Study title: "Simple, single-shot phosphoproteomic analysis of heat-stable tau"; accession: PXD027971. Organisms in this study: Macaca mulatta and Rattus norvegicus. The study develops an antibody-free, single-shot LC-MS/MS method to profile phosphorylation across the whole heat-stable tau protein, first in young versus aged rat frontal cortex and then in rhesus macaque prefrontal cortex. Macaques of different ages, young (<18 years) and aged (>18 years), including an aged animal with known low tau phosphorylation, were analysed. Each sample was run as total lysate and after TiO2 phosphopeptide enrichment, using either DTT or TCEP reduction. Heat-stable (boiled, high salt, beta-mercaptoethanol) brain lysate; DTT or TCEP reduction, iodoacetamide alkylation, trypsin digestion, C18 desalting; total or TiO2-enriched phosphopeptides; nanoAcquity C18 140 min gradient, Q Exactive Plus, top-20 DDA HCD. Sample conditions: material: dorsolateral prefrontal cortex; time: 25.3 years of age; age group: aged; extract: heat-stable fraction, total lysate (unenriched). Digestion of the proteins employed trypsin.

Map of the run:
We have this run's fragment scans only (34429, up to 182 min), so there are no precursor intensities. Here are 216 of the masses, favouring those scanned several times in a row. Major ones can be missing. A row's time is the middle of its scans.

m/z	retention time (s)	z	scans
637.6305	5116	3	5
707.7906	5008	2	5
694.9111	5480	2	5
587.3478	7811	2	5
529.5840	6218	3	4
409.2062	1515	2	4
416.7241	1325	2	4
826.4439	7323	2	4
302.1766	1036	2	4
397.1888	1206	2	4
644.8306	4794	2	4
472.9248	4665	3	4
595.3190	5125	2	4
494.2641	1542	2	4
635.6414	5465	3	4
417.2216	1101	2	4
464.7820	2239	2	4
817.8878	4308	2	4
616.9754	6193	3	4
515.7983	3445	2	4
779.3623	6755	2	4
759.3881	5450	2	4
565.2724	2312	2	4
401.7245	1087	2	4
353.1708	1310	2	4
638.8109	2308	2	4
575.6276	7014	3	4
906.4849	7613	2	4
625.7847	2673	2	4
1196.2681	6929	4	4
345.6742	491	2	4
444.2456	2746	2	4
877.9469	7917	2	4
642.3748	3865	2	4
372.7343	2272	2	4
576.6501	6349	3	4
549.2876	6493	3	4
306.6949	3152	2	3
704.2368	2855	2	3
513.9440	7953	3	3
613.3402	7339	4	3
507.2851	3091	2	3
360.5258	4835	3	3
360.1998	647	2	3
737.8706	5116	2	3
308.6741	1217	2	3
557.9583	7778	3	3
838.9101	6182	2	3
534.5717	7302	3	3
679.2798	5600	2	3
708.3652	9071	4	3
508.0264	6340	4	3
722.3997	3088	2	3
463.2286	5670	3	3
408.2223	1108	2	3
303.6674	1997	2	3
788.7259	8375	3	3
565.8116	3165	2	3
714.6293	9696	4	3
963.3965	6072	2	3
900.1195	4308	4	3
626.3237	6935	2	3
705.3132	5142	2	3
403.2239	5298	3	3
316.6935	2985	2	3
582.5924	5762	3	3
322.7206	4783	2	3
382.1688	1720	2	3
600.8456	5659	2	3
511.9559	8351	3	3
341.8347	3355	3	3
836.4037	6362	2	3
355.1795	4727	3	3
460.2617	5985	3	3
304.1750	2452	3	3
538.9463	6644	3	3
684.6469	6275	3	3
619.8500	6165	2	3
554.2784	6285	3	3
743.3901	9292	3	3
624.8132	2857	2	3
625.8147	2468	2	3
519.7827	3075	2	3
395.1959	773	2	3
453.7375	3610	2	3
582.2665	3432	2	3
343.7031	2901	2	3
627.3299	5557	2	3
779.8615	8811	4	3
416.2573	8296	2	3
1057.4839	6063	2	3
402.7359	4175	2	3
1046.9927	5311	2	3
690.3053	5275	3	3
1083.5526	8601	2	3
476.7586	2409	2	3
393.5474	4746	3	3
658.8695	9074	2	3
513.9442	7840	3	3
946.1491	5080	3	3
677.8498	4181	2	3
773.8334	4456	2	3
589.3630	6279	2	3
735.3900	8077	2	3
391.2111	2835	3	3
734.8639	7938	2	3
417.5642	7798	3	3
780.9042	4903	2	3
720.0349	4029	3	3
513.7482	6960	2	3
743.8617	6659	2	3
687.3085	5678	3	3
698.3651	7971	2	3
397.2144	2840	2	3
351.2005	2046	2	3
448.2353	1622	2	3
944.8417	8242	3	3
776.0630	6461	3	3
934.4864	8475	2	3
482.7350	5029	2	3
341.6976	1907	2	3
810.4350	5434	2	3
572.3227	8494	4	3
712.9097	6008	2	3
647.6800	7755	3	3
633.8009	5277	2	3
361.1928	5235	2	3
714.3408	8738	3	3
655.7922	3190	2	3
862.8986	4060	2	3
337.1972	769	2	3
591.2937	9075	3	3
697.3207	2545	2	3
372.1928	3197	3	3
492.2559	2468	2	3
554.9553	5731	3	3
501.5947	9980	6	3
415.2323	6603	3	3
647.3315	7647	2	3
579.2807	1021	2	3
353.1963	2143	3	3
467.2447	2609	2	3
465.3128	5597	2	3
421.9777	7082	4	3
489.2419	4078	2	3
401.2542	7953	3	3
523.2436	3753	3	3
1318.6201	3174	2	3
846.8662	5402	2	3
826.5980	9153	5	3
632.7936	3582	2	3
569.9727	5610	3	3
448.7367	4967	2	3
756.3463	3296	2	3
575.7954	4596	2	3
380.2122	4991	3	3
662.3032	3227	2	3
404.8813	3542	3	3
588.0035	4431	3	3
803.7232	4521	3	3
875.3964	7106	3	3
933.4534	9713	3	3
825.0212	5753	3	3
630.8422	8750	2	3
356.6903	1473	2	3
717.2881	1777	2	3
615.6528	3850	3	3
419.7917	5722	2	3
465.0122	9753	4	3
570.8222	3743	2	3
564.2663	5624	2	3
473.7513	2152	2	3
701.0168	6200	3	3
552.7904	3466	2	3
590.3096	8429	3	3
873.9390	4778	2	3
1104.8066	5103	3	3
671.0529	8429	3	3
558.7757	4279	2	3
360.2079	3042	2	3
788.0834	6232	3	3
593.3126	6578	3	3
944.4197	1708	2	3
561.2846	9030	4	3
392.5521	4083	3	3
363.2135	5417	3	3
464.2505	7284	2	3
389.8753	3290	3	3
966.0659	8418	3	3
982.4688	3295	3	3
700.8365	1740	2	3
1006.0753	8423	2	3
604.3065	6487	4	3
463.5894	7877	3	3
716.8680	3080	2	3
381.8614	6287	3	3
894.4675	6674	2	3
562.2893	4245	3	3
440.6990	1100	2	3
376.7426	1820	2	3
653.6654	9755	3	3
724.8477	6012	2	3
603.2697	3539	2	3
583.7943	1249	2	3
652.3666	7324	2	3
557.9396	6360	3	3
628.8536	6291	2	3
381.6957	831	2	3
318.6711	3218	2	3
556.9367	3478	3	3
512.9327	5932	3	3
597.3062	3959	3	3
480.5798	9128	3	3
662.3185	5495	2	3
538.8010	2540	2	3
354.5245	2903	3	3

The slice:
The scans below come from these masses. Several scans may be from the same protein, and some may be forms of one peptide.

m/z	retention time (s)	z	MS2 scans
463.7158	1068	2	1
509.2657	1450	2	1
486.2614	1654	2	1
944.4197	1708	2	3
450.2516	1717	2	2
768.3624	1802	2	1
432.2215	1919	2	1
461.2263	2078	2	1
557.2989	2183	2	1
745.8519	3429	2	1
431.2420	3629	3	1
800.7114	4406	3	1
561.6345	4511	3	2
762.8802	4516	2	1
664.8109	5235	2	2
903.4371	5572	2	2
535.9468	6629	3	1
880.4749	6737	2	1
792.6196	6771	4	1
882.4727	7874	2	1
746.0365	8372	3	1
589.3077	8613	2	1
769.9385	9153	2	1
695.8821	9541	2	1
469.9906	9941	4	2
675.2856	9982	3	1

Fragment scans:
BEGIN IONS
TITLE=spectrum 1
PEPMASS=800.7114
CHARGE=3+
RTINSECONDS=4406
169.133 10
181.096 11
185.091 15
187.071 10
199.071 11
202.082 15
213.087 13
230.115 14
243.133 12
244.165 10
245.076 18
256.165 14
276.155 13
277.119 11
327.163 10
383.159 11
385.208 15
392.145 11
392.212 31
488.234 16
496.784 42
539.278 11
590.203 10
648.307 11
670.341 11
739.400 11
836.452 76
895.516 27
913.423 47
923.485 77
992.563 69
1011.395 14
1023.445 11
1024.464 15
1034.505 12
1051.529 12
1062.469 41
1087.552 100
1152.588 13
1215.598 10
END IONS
Fragment assignments:
392.212  y4
539.278  y5
739.400  y7
836.452  y8
923.485  y9
1051.529  y10
1152.588  y11
202.082  b2
1034.505  y10-17
1024.464  b20-18(2+)
385.208  internal-SPSL
Top hit: NSESESNKTAAETQSPSLFGSTK
Posterior probability: 90%

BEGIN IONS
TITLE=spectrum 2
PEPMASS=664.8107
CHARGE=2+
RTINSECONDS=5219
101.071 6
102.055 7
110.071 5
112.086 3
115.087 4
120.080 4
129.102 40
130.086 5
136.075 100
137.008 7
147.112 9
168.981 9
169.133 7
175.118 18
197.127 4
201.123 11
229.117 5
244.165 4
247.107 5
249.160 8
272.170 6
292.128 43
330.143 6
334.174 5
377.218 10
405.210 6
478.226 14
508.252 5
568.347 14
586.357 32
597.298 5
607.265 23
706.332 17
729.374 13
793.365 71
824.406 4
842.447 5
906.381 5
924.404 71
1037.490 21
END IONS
Fragment assignments:
175.118  y1
478.226  y4
607.265  y5
706.332  y6
793.365  y7
924.404  y8
1037.490  y9
292.128  b3
405.210  b4
101.071  a2
377.218  a4
201.123  internal-VE-28
229.117  internal-VE
334.174  internal-GYL
102.055  Imm-E
112.086  Imm-R-17
136.075  Imm-Y
Top hit: AGYLMSVESSER
Posterior probability: 99%

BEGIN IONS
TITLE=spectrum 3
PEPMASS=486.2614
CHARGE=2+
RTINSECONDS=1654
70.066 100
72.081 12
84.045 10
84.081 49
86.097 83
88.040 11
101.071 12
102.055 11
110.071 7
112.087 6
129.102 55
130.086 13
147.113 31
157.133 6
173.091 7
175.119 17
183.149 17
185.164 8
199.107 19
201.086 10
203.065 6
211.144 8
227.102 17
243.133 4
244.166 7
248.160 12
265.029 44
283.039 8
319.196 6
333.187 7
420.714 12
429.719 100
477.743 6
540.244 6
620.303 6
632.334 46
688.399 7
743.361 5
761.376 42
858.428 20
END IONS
Fragment assignments:
147.113  y1
248.160  y2
319.196  y3
632.334  y6
761.376  y7
858.428  y8
429.719  y8(2+)
211.144  b2
129.102  y1-18
130.086  y1-17
743.361  y7-18
420.714  y8-18(2+)
183.149  a2
477.743  parent-17(2+)
173.091  internal-AT
199.107  internal-PE-28
227.102  internal-PE
540.244  internal-PEGQQ
70.066  Imm-P
84.045  Imm-E-18
84.081  Imm-K-17
86.097  Imm-L/I
101.071  Imm-Q
102.055  Imm-E
Top hit: LPEGQQATK
Posterior probability: 99%

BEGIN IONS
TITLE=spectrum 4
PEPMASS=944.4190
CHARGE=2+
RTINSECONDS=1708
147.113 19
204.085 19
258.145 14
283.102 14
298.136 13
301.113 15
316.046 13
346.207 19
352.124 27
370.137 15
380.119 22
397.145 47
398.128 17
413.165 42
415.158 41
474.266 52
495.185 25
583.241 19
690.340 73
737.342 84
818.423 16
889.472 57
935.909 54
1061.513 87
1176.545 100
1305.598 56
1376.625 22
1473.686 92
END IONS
Fragment assignments:
147.113  y1
346.207  y3
474.266  y4
690.340  y6
889.472  y8
1061.513  y10
1176.545  y11
1305.598  y12
1376.625  y13
1473.686  y14
737.342  y14(2+)
301.113  b3
415.158  b4
583.241  b6
258.145  y2-17
283.102  b3-18
397.145  b4-18
398.128  b4-17
495.185  b5-17
935.909  parent-17(2+)
413.165  internal-PAED
Top hit: DANNPAEDGDAKTDQAQK
Posterior probability: 99%

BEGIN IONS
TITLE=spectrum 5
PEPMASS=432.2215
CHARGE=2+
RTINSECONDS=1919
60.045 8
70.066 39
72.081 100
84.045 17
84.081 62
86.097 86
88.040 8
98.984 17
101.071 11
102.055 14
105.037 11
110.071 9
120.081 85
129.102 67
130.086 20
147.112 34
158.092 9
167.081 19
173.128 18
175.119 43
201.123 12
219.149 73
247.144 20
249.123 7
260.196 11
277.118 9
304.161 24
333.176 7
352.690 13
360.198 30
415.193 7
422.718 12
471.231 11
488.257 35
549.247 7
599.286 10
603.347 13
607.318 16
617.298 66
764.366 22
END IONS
Fragment assignments:
175.119  y1
360.198  y4
488.257  y5
617.298  y6
764.366  y7
247.144  b2
158.092  y1-17
471.231  y5-17
599.286  y6-18
219.149  a2
249.123  internal-FE-28
277.118  internal-FE
72.081  Imm-V
84.045  Imm-E-18
101.071  Imm-Q
102.055  Imm-E
120.081  Imm-F
Top hit: VFEQGGAR
Posterior probability: 99%

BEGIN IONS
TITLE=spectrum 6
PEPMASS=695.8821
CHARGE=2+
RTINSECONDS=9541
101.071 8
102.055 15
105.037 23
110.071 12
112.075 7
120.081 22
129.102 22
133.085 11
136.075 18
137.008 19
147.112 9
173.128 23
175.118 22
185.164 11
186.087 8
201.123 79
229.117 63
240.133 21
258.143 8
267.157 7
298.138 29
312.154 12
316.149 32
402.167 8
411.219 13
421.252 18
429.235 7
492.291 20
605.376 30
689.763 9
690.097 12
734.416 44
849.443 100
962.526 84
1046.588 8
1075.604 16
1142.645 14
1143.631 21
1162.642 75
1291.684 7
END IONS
Fragment assignments:
175.118  y1
421.252  y3
492.291  y4
605.376  y5
734.416  y6
849.443  y7
962.526  y8
1075.604  y9
1162.642  y10
1291.684  y11
229.117  b2
316.149  b3
429.235  b4
298.138  b3-18
411.219  b4-18
201.123  a2
102.055  Imm-E
120.081  Imm-F
Top hit: VESLLDELAFVR
Posterior probability: 99%

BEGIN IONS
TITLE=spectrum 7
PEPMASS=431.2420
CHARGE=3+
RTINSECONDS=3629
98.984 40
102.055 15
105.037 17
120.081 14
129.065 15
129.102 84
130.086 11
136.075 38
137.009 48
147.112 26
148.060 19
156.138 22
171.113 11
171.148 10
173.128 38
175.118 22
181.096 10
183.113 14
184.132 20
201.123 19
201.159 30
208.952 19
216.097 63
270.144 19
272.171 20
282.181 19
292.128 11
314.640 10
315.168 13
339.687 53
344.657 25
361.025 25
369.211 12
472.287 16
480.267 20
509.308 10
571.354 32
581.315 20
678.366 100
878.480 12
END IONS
Fragment assignments:
175.118  y1
272.171  y2
480.267  y4
581.315  y5
678.366  y6
339.687  y6(2+)
878.480  y8
216.097  b2
315.168  b3
270.144  internal-PTA
369.211  internal-VPTA
Top hit: TNVVTVPTAHPR
Posterior probability: 99%

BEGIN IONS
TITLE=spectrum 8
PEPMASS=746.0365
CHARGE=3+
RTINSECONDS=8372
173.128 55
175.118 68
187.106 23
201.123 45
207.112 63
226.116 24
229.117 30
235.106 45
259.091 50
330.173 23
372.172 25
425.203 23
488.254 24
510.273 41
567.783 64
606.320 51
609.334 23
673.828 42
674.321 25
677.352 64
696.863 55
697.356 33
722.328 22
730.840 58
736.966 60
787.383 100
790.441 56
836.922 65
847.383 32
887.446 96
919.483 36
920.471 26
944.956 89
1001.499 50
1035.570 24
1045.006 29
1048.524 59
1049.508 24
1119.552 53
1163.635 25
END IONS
Fragment assignments:
175.118  y1
488.254  y5
510.273  y9(2+)
567.783  y10(2+)
673.828  y12(2+)
730.840  y13(2+)
787.383  y14(2+)
836.922  y15(2+)
887.446  y16(2+)
944.956  y17(2+)
1001.499  y18(2+)
1045.006  y19(2+)
235.106  b2
722.328  y13-17(2+)
330.173  b3-18
207.112  a2
173.128  internal-SL-28
201.123  internal-SL
229.117  internal-LD
Top hit: FSLDTVINPDDRVFEQGGAR
Posterior probability: 99%

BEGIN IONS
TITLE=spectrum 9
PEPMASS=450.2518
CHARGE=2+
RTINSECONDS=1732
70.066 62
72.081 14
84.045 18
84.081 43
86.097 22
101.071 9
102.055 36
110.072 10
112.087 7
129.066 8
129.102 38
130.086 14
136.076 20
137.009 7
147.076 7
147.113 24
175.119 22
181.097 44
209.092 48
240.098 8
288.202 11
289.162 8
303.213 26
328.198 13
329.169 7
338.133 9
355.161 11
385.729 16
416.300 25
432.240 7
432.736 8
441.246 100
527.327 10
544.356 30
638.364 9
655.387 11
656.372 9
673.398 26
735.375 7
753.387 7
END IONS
Fragment assignments:
147.113  y1
303.213  y2
416.300  y3
544.356  y4
673.398  y5
385.729  y6(2+)
753.387  b6
129.102  y1-18
130.086  y1-17
527.327  y4-17
655.387  y5-18
656.372  y5-17
328.198  y5-18(2+)
209.092  b2-18
338.133  b3-18
735.375  b6-18
102.055  a1
441.246  parent-18(2+)
355.161  internal-PEQ
70.066  Imm-P
84.045  Imm-E-18
84.081  Imm-K-17
86.097  Imm-L/I
101.071  Imm-Q
112.087  Imm-R-17
Top hit: EPEQLRK
Posterior probability: 98%

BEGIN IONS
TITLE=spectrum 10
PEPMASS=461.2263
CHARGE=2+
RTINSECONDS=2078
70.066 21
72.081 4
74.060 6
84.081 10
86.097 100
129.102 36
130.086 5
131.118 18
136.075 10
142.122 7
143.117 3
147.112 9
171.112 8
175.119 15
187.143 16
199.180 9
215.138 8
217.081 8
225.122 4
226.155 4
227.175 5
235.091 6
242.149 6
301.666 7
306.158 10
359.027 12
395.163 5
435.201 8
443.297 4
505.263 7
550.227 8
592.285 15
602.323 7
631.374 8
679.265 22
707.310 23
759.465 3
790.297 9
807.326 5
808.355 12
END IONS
Fragment assignments:
175.119  y1
592.285  y5
707.310  y6
808.355  y7
215.138  b2
187.143  a2
217.081  internal-TD
72.081  Imm-V
74.060  Imm-T
86.097  Imm-L/I
Top hit: LTDSCVQR
Posterior probability: 99%

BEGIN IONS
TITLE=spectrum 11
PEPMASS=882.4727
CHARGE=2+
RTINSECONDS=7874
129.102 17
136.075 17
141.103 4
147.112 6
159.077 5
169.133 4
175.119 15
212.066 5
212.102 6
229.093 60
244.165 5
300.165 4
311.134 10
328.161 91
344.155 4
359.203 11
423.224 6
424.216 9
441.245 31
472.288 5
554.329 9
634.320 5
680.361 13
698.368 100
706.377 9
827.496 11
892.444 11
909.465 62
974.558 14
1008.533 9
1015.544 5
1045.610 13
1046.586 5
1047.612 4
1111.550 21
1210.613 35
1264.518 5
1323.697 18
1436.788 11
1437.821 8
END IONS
Fragment assignments:
147.112  y1
698.368  y6
909.465  y8
1008.533  y9
1111.550  y10
1210.613  y11
1323.697  y12
1436.788  y13
229.093  b2
328.161  b3
441.245  b4
554.329  b5
129.102  y1-18
680.361  y6-18
892.444  y8-17
212.066  b2-17
311.134  b3-17
424.216  b4-17
300.165  a3
212.102  internal-PN
423.224  internal-PPID
634.320  internal-PNPPID
Top hit: NNVLIVCVPNPPIDEK
Posterior probability: 95%

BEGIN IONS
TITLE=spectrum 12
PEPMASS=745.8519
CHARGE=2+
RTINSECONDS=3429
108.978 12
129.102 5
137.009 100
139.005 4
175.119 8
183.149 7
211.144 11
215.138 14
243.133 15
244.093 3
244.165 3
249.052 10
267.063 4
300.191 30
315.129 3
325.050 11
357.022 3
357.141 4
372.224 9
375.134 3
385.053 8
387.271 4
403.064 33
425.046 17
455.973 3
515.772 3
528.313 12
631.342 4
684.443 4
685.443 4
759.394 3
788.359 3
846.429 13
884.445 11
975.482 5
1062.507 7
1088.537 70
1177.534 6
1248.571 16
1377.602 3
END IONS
Fragment assignments:
175.119  y1
387.271  y3
631.342  y5
759.394  y6
846.429  y7
975.482  y8
1062.507  y9
1177.534  y10
1248.571  y11
1377.602  y12
243.133  b2
215.138  a2
Top hit: IEADSESQEDVIR
Posterior probability: 99%

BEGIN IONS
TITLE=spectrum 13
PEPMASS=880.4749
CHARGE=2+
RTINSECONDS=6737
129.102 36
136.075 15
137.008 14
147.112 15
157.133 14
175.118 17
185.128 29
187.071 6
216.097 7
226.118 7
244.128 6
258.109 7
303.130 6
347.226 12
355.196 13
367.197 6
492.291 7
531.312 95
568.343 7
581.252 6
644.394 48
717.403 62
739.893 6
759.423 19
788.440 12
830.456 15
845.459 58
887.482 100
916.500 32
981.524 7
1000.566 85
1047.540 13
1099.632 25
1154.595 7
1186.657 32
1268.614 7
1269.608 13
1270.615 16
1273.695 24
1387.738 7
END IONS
Fragment assignments:
147.112  y1
347.226  y3
531.312  y5
644.394  y6
759.423  y7
830.456  y8
887.482  y9
1000.566  y10
1099.632  y11
1186.657  y12
1273.695  y13
1387.738  y14
185.128  b2
129.102  y1-18
355.196  b4-18
157.133  a2
216.097  internal-TN
303.130  internal-STN
Top hit: LASTNSSVLGADLPSSLK
Posterior probability: 99%
Likely co-fragmented peptide: GEQEYSQQKEEEEMAGAPQGLFR/3 at m/z 881.07, with y1 175.118, b2 187.071, y4 492.291, y6 717.403, y7 788.440, y8 845.459, y9 916.500, y10 1047.540

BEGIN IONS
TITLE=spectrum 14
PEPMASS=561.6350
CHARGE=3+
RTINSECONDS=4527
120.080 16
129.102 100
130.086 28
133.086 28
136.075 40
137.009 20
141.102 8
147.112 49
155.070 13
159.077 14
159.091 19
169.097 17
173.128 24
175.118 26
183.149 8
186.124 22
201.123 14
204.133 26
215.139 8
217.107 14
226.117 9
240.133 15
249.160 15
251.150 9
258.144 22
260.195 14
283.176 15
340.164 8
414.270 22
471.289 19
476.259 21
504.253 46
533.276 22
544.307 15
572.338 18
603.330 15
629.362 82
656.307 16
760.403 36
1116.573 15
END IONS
Fragment assignments:
147.112  y1
204.133  y2
414.270  y4
471.289  y5
572.338  y6
629.362  y7
760.403  y8
1116.573  y12
340.164  b3
129.102  y1-18
130.086  y1-17
186.124  y2-18
Top hit: NPQVKPASTMGTGPLGK
Posterior probability: 99%

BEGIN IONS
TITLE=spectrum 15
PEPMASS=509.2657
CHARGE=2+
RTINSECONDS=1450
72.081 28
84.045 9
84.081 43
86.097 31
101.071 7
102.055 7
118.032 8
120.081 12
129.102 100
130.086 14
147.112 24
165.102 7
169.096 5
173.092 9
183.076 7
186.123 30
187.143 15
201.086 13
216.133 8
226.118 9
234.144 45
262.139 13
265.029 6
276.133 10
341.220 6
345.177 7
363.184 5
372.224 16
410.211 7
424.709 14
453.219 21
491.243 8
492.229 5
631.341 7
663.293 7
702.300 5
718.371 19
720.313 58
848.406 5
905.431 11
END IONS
Fragment assignments:
147.112  y1
372.224  y3
631.341  y6
718.371  y7
201.086  b2
129.102  y1-18
130.086  y1-17
183.076  b2-18
102.055  a1
173.092  a2
345.177  internal-VSGT
72.081  Imm-V
84.045  Imm-E-18
84.081  Imm-K-17
101.071  Imm-Q
Top hit: EAVSGTTPQK
Posterior probability: 99%

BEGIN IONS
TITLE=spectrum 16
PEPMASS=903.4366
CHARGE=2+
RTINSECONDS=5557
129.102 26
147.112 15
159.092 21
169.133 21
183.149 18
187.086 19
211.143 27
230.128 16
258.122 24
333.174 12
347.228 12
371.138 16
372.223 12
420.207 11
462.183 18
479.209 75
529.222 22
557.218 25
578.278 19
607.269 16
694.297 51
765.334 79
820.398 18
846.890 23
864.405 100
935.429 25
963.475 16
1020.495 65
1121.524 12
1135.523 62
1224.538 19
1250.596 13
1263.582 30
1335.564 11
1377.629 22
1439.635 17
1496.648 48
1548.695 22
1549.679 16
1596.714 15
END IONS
Fragment assignments:
147.112  y1
333.174  y3
420.207  y4
578.278  y6
820.398  y8
935.429  y9
1121.524  y11
1224.538  y12
1439.635  y14
1496.648  y15
846.890  y17(2+)
211.143  b2
129.102  y1-18
1335.564  y13-17
183.149  a2
Top hit: LPVGSQCSVDLESASGEK
Posterior probability: 99%

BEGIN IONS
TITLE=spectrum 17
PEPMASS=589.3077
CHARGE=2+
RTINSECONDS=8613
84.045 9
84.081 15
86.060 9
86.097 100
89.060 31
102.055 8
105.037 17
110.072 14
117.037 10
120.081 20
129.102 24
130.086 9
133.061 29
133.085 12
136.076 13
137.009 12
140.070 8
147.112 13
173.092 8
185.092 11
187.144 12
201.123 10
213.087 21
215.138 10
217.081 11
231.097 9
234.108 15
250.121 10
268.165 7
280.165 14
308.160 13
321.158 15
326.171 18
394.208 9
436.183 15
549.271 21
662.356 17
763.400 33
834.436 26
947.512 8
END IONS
Fragment assignments:
147.112  y1
250.121  y2
321.158  y3
436.183  y4
549.271  y5
662.356  y6
763.400  y7
834.436  y8
947.512  y9
231.097  b2
129.102  y1-18
130.086  y1-17
213.087  b2-18
326.171  b3-18
102.055  a1
173.092  internal-AT
187.144  internal-TL-28
215.138  internal-TL
84.045  Imm-E-18
84.081  Imm-K-17
86.097  Imm-L/I
Top hit: ETLATLLDACK
Posterior probability: 99%

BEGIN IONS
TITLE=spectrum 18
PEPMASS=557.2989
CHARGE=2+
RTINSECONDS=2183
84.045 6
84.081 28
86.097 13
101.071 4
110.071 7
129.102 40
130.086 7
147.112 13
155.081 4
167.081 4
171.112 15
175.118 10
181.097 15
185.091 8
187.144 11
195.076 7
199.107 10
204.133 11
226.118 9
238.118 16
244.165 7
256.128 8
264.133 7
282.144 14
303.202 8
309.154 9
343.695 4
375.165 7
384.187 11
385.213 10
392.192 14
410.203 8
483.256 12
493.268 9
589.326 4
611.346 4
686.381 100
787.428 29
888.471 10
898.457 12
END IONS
Fragment assignments:
147.112  y1
204.133  y2
303.202  y3
589.326  y6
686.381  y7
343.695  y7(2+)
787.428  y8
888.471  y9
493.268  y10(2+)
226.118  b3
129.102  y1-18
130.086  y1-17
385.213  y8-18(2+)
309.154  b4-18
410.203  b5-18
101.071  a2
155.081  internal-GP
167.081  internal-PS-18
171.112  internal-PT-28
181.097  internal-PT-18
185.091  internal-PS
199.107  internal-PT
238.118  internal-GPT-18
256.128  internal-GPT
384.187  internal-PSAQ
483.256  internal-PSAQV
84.045  Imm-Q-17
84.081  Imm-K-17
Top hit: AGPTTPSAQVGK
Posterior probability: 99%

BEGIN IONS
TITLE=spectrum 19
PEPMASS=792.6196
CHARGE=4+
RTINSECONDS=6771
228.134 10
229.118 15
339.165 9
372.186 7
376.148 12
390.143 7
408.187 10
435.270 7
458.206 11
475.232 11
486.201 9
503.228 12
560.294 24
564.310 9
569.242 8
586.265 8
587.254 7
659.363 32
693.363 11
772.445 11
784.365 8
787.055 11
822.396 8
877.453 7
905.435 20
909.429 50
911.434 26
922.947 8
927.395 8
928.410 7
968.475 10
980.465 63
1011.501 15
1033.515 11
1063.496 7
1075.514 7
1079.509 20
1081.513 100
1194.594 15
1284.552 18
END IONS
Fragment assignments:
560.294  y4
659.363  y5
772.445  y6
980.465  y26(3+)
229.118  b2
Top hit: DLAPPSEPSESFQEHTVDGEN(+0.98)QIVFTHR
Posterior probability: 20%
Close rivals: DLAPPSEPSESFQEHTVDGENQ(+0.98)IVFTHR, probability 10%; DLAPPSEPSESFQ(+0.98)EHTVDGENQIVFTHR, probability 10%

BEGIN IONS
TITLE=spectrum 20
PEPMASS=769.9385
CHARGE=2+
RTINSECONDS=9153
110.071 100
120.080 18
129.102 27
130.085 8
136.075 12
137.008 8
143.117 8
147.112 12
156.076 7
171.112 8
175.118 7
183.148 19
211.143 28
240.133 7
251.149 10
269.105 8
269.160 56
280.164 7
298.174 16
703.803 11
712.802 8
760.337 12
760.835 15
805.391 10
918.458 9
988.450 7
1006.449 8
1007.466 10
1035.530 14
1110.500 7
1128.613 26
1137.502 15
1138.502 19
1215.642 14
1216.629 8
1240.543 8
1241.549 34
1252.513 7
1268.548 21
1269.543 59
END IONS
Fragment assignments:
147.112  y1
805.391  y7
1128.613  y10
1215.642  y11
211.143  b2
129.102  y1-18
130.085  y1-17
183.148  a2
Top hit: LPLSPIITLEEDAK
Posterior probability: 90%

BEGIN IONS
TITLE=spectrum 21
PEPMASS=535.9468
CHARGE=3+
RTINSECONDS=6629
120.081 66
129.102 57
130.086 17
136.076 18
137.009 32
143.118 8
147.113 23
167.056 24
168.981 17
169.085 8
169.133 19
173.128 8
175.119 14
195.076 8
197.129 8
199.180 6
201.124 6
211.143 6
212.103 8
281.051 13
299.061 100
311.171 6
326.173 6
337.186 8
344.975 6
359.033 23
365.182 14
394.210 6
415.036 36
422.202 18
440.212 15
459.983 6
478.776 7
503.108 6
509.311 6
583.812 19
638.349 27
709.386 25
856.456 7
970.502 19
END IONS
Fragment assignments:
147.113  y1
509.311  y4
638.349  y5
709.386  y6
856.456  y7
970.502  y8
583.812  y10(2+)
212.103  b2
440.212  b4
129.102  y1-18
130.086  y1-17
311.171  y5-17(2+)
195.076  b2-17
422.202  b4-18
326.173  internal-PEV
120.081  Imm-F
Top hit: NPEVPVNFAEFSKK
Posterior probability: 99%

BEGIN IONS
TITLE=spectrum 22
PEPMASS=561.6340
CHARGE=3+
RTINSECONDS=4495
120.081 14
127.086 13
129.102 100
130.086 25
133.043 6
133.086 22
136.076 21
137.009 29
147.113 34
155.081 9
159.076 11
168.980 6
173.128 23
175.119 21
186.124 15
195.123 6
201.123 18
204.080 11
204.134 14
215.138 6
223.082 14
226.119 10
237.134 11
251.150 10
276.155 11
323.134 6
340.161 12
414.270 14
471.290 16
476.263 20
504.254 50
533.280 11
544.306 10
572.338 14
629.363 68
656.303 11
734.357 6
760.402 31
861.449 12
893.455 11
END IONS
Same precursor as scan 14. Shared peaks include scan 14's b3, y1, y2, y4, y5, y6, y7 and y8.
Fragment assignments:
147.113  y1
204.134  y2
414.270  y4
471.290  y5
572.338  y6
629.363  y7
760.402  y8
861.449  y9
340.161  b3
129.102  y1-18
130.086  y1-17
186.124  y2-18
323.134  b3-17
Top hit: NPQVKPASTMGTGPLGK
Posterior probability: 99%

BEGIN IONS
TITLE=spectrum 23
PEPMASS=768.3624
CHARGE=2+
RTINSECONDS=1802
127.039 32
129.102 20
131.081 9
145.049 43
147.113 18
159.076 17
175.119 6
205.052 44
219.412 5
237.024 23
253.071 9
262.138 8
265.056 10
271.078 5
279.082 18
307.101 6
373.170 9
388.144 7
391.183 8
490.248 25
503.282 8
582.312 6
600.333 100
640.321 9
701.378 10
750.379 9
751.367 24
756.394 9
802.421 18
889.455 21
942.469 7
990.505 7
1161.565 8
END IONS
Fragment assignments:
147.113  y1
503.282  y5
600.333  y6
701.378  y7
802.421  y8
889.455  y9
990.505  y10
1161.565  y12
159.076  b2
129.102  y1-18
582.312  y6-18
131.081  a2
388.144  internal-TDGN
391.183  internal-TSTT
Top hit: SATDGNTSTTPPTSAK
Posterior probability: 99%

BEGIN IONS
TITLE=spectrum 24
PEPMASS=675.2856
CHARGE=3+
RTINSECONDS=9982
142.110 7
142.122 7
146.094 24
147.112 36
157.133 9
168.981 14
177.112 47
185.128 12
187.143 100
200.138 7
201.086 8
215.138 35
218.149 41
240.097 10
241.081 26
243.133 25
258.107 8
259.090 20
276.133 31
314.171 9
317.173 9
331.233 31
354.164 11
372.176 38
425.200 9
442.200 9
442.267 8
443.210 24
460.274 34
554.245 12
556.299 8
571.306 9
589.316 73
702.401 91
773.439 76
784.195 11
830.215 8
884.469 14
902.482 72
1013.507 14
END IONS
Fragment assignments: -
Top hit: no reliable match

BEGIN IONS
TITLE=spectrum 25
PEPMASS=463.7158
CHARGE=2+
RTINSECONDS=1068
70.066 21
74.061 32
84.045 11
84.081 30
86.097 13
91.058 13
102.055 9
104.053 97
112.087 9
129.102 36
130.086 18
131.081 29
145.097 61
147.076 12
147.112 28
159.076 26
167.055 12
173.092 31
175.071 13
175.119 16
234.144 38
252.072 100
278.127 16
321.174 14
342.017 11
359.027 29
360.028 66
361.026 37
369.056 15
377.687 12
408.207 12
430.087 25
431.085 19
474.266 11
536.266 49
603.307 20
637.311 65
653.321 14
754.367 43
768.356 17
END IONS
Fragment assignments:
147.112  y1
234.144  y2
321.174  y3
408.207  y4
536.266  y6
637.311  y7
768.356  y8
159.076  b2
129.102  y1-18
130.086  y1-17
131.081  a2
74.061  Imm-T
84.081  Imm-K-17
104.053  Imm-M
Top hit: ASMTGASSSK
Posterior probability: 99%

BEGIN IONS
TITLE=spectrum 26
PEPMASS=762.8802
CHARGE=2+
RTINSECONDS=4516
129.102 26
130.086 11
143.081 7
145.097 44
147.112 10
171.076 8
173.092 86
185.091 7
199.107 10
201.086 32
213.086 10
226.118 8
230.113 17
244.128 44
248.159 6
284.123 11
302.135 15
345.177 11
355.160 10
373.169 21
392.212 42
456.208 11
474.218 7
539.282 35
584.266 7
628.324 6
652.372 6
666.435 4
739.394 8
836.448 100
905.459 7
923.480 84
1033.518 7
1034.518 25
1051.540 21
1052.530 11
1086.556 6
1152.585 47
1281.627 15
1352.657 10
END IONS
Relative to scan 1, this peptide measures about 875.37 Da lighter. Shared peaks include scan 1's y4, y5, y7, y8, y9, y10 and y11.
Fragment assignments:
147.112  y1
248.159  y2
392.212  y4
539.282  y5
739.394  y7
836.448  y8
923.480  y9
1051.540  y10
1152.585  y11
1281.627  y12
1352.657  y13
173.092  b2
244.128  b3
373.169  b4
474.218  b5
129.102  y1-18
130.086  y1-17
1033.518  y10-18
1034.518  y10-17
226.118  b3-18
355.160  b4-18
456.208  b5-18
584.266  b6-18
145.097  a2
345.177  a4
143.081  internal-AA
185.091  internal-SP
201.086  internal-AE
230.113  internal-TQ
284.123  internal-AET-18
302.135  internal-AET
Top hit: TAAETQSPSLFGSTK
Posterior probability: 99%

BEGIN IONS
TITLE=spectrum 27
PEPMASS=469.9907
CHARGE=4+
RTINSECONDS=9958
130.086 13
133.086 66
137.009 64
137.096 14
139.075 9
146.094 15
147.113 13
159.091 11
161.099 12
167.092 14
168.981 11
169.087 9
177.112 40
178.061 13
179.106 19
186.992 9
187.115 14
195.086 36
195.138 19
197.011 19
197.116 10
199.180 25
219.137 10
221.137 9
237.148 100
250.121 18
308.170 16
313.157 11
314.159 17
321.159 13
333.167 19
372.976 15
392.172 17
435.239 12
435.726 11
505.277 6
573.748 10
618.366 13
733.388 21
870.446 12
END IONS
Fragment assignments: -
Top hit: not identified

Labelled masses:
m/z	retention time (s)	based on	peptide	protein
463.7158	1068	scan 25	ASMTGASSSK	TCOF1
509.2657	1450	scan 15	EAVSGTTPQK	TCOF1
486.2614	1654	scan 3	LPEGQQATK	TCOF1
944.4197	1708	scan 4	DANNPAEDGDAKTDQAQK	Hmgn2
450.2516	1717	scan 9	EPEQLRK	Hnrnpa3 (or a close relative)
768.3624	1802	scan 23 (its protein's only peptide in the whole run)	SATDGNTSTTPPTSAK	CUL4B (rests on one peptide)
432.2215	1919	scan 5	VFEQGGAR	ISCA2
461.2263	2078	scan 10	LTDSCVQR	ISCA2
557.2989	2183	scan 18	AGPTTPSAQVGK	TCOF1
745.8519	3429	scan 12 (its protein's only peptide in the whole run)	IEADSESQEDVIR	BID (rests on one peptide)
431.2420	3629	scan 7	TNVVTVPTAHPR	TCOF1
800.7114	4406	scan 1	NSESESNKTAAETQSPSLFGSTK	NUP50
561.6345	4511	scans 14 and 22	NPQVKPASTMGTGPLGK	TCOF1
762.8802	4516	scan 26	TAAETQSPSLFGSTK	NUP50
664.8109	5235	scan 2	AGYLMSVESSER	UQCRC2
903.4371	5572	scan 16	LPVGSQCSVDLESASGEK	Tenascin (G7NG34)
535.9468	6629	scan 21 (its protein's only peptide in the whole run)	NPEVPVNFAEFSKK	Hmgb3 (rests on one peptide)
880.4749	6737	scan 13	LASTNSSVLGADLPSSLK	TCOF1
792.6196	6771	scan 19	DLAPPSEPSESFQEHTVDGEN(+0.98)QIVFTHR (only a guess)	Tenascin (G7NG34), if the peptide is right
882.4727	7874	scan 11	NNVLIVCVPNPPIDEK	NUP50
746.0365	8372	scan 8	FSLDTVINPDDRVFEQGGAR	ISCA2
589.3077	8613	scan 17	ETLATLLDACK	ANKRD34A
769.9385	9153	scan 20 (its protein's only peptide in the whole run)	LPLSPIITLEEDAK	NHSL2 (rests on one peptide)
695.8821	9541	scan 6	VESLLDELAFVR	INA
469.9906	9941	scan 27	unassigned	-
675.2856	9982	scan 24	unassigned	-

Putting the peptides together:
- Scans 1, 11 and 26: 3 peptides of Nuclear pore complex protein Nup50 (NUP50, F6YDF5). These scans cover residues 208-230 and 422-437 of its 468 residues.
- Scans 3, 7, 13, 14, 15, 18, 22 and 25: 7 peptides of Treacle ribosome biogenesis factor 1 (TCOF1, A0A5F8AIZ1). These scans cover residues 105-122, 579-595, 605-616, 1221-1232, 1237-1246, 1332-1340 and 1467-1476 of its 1652 residues.
- Scans 5, 8 and 10: 3 peptides of Iron-sulfur cluster assembly 2 homolog, mitochondrial (ISCA2, H9EW17). These scans cover residues 52-59 and 86-105 of its 154 residues.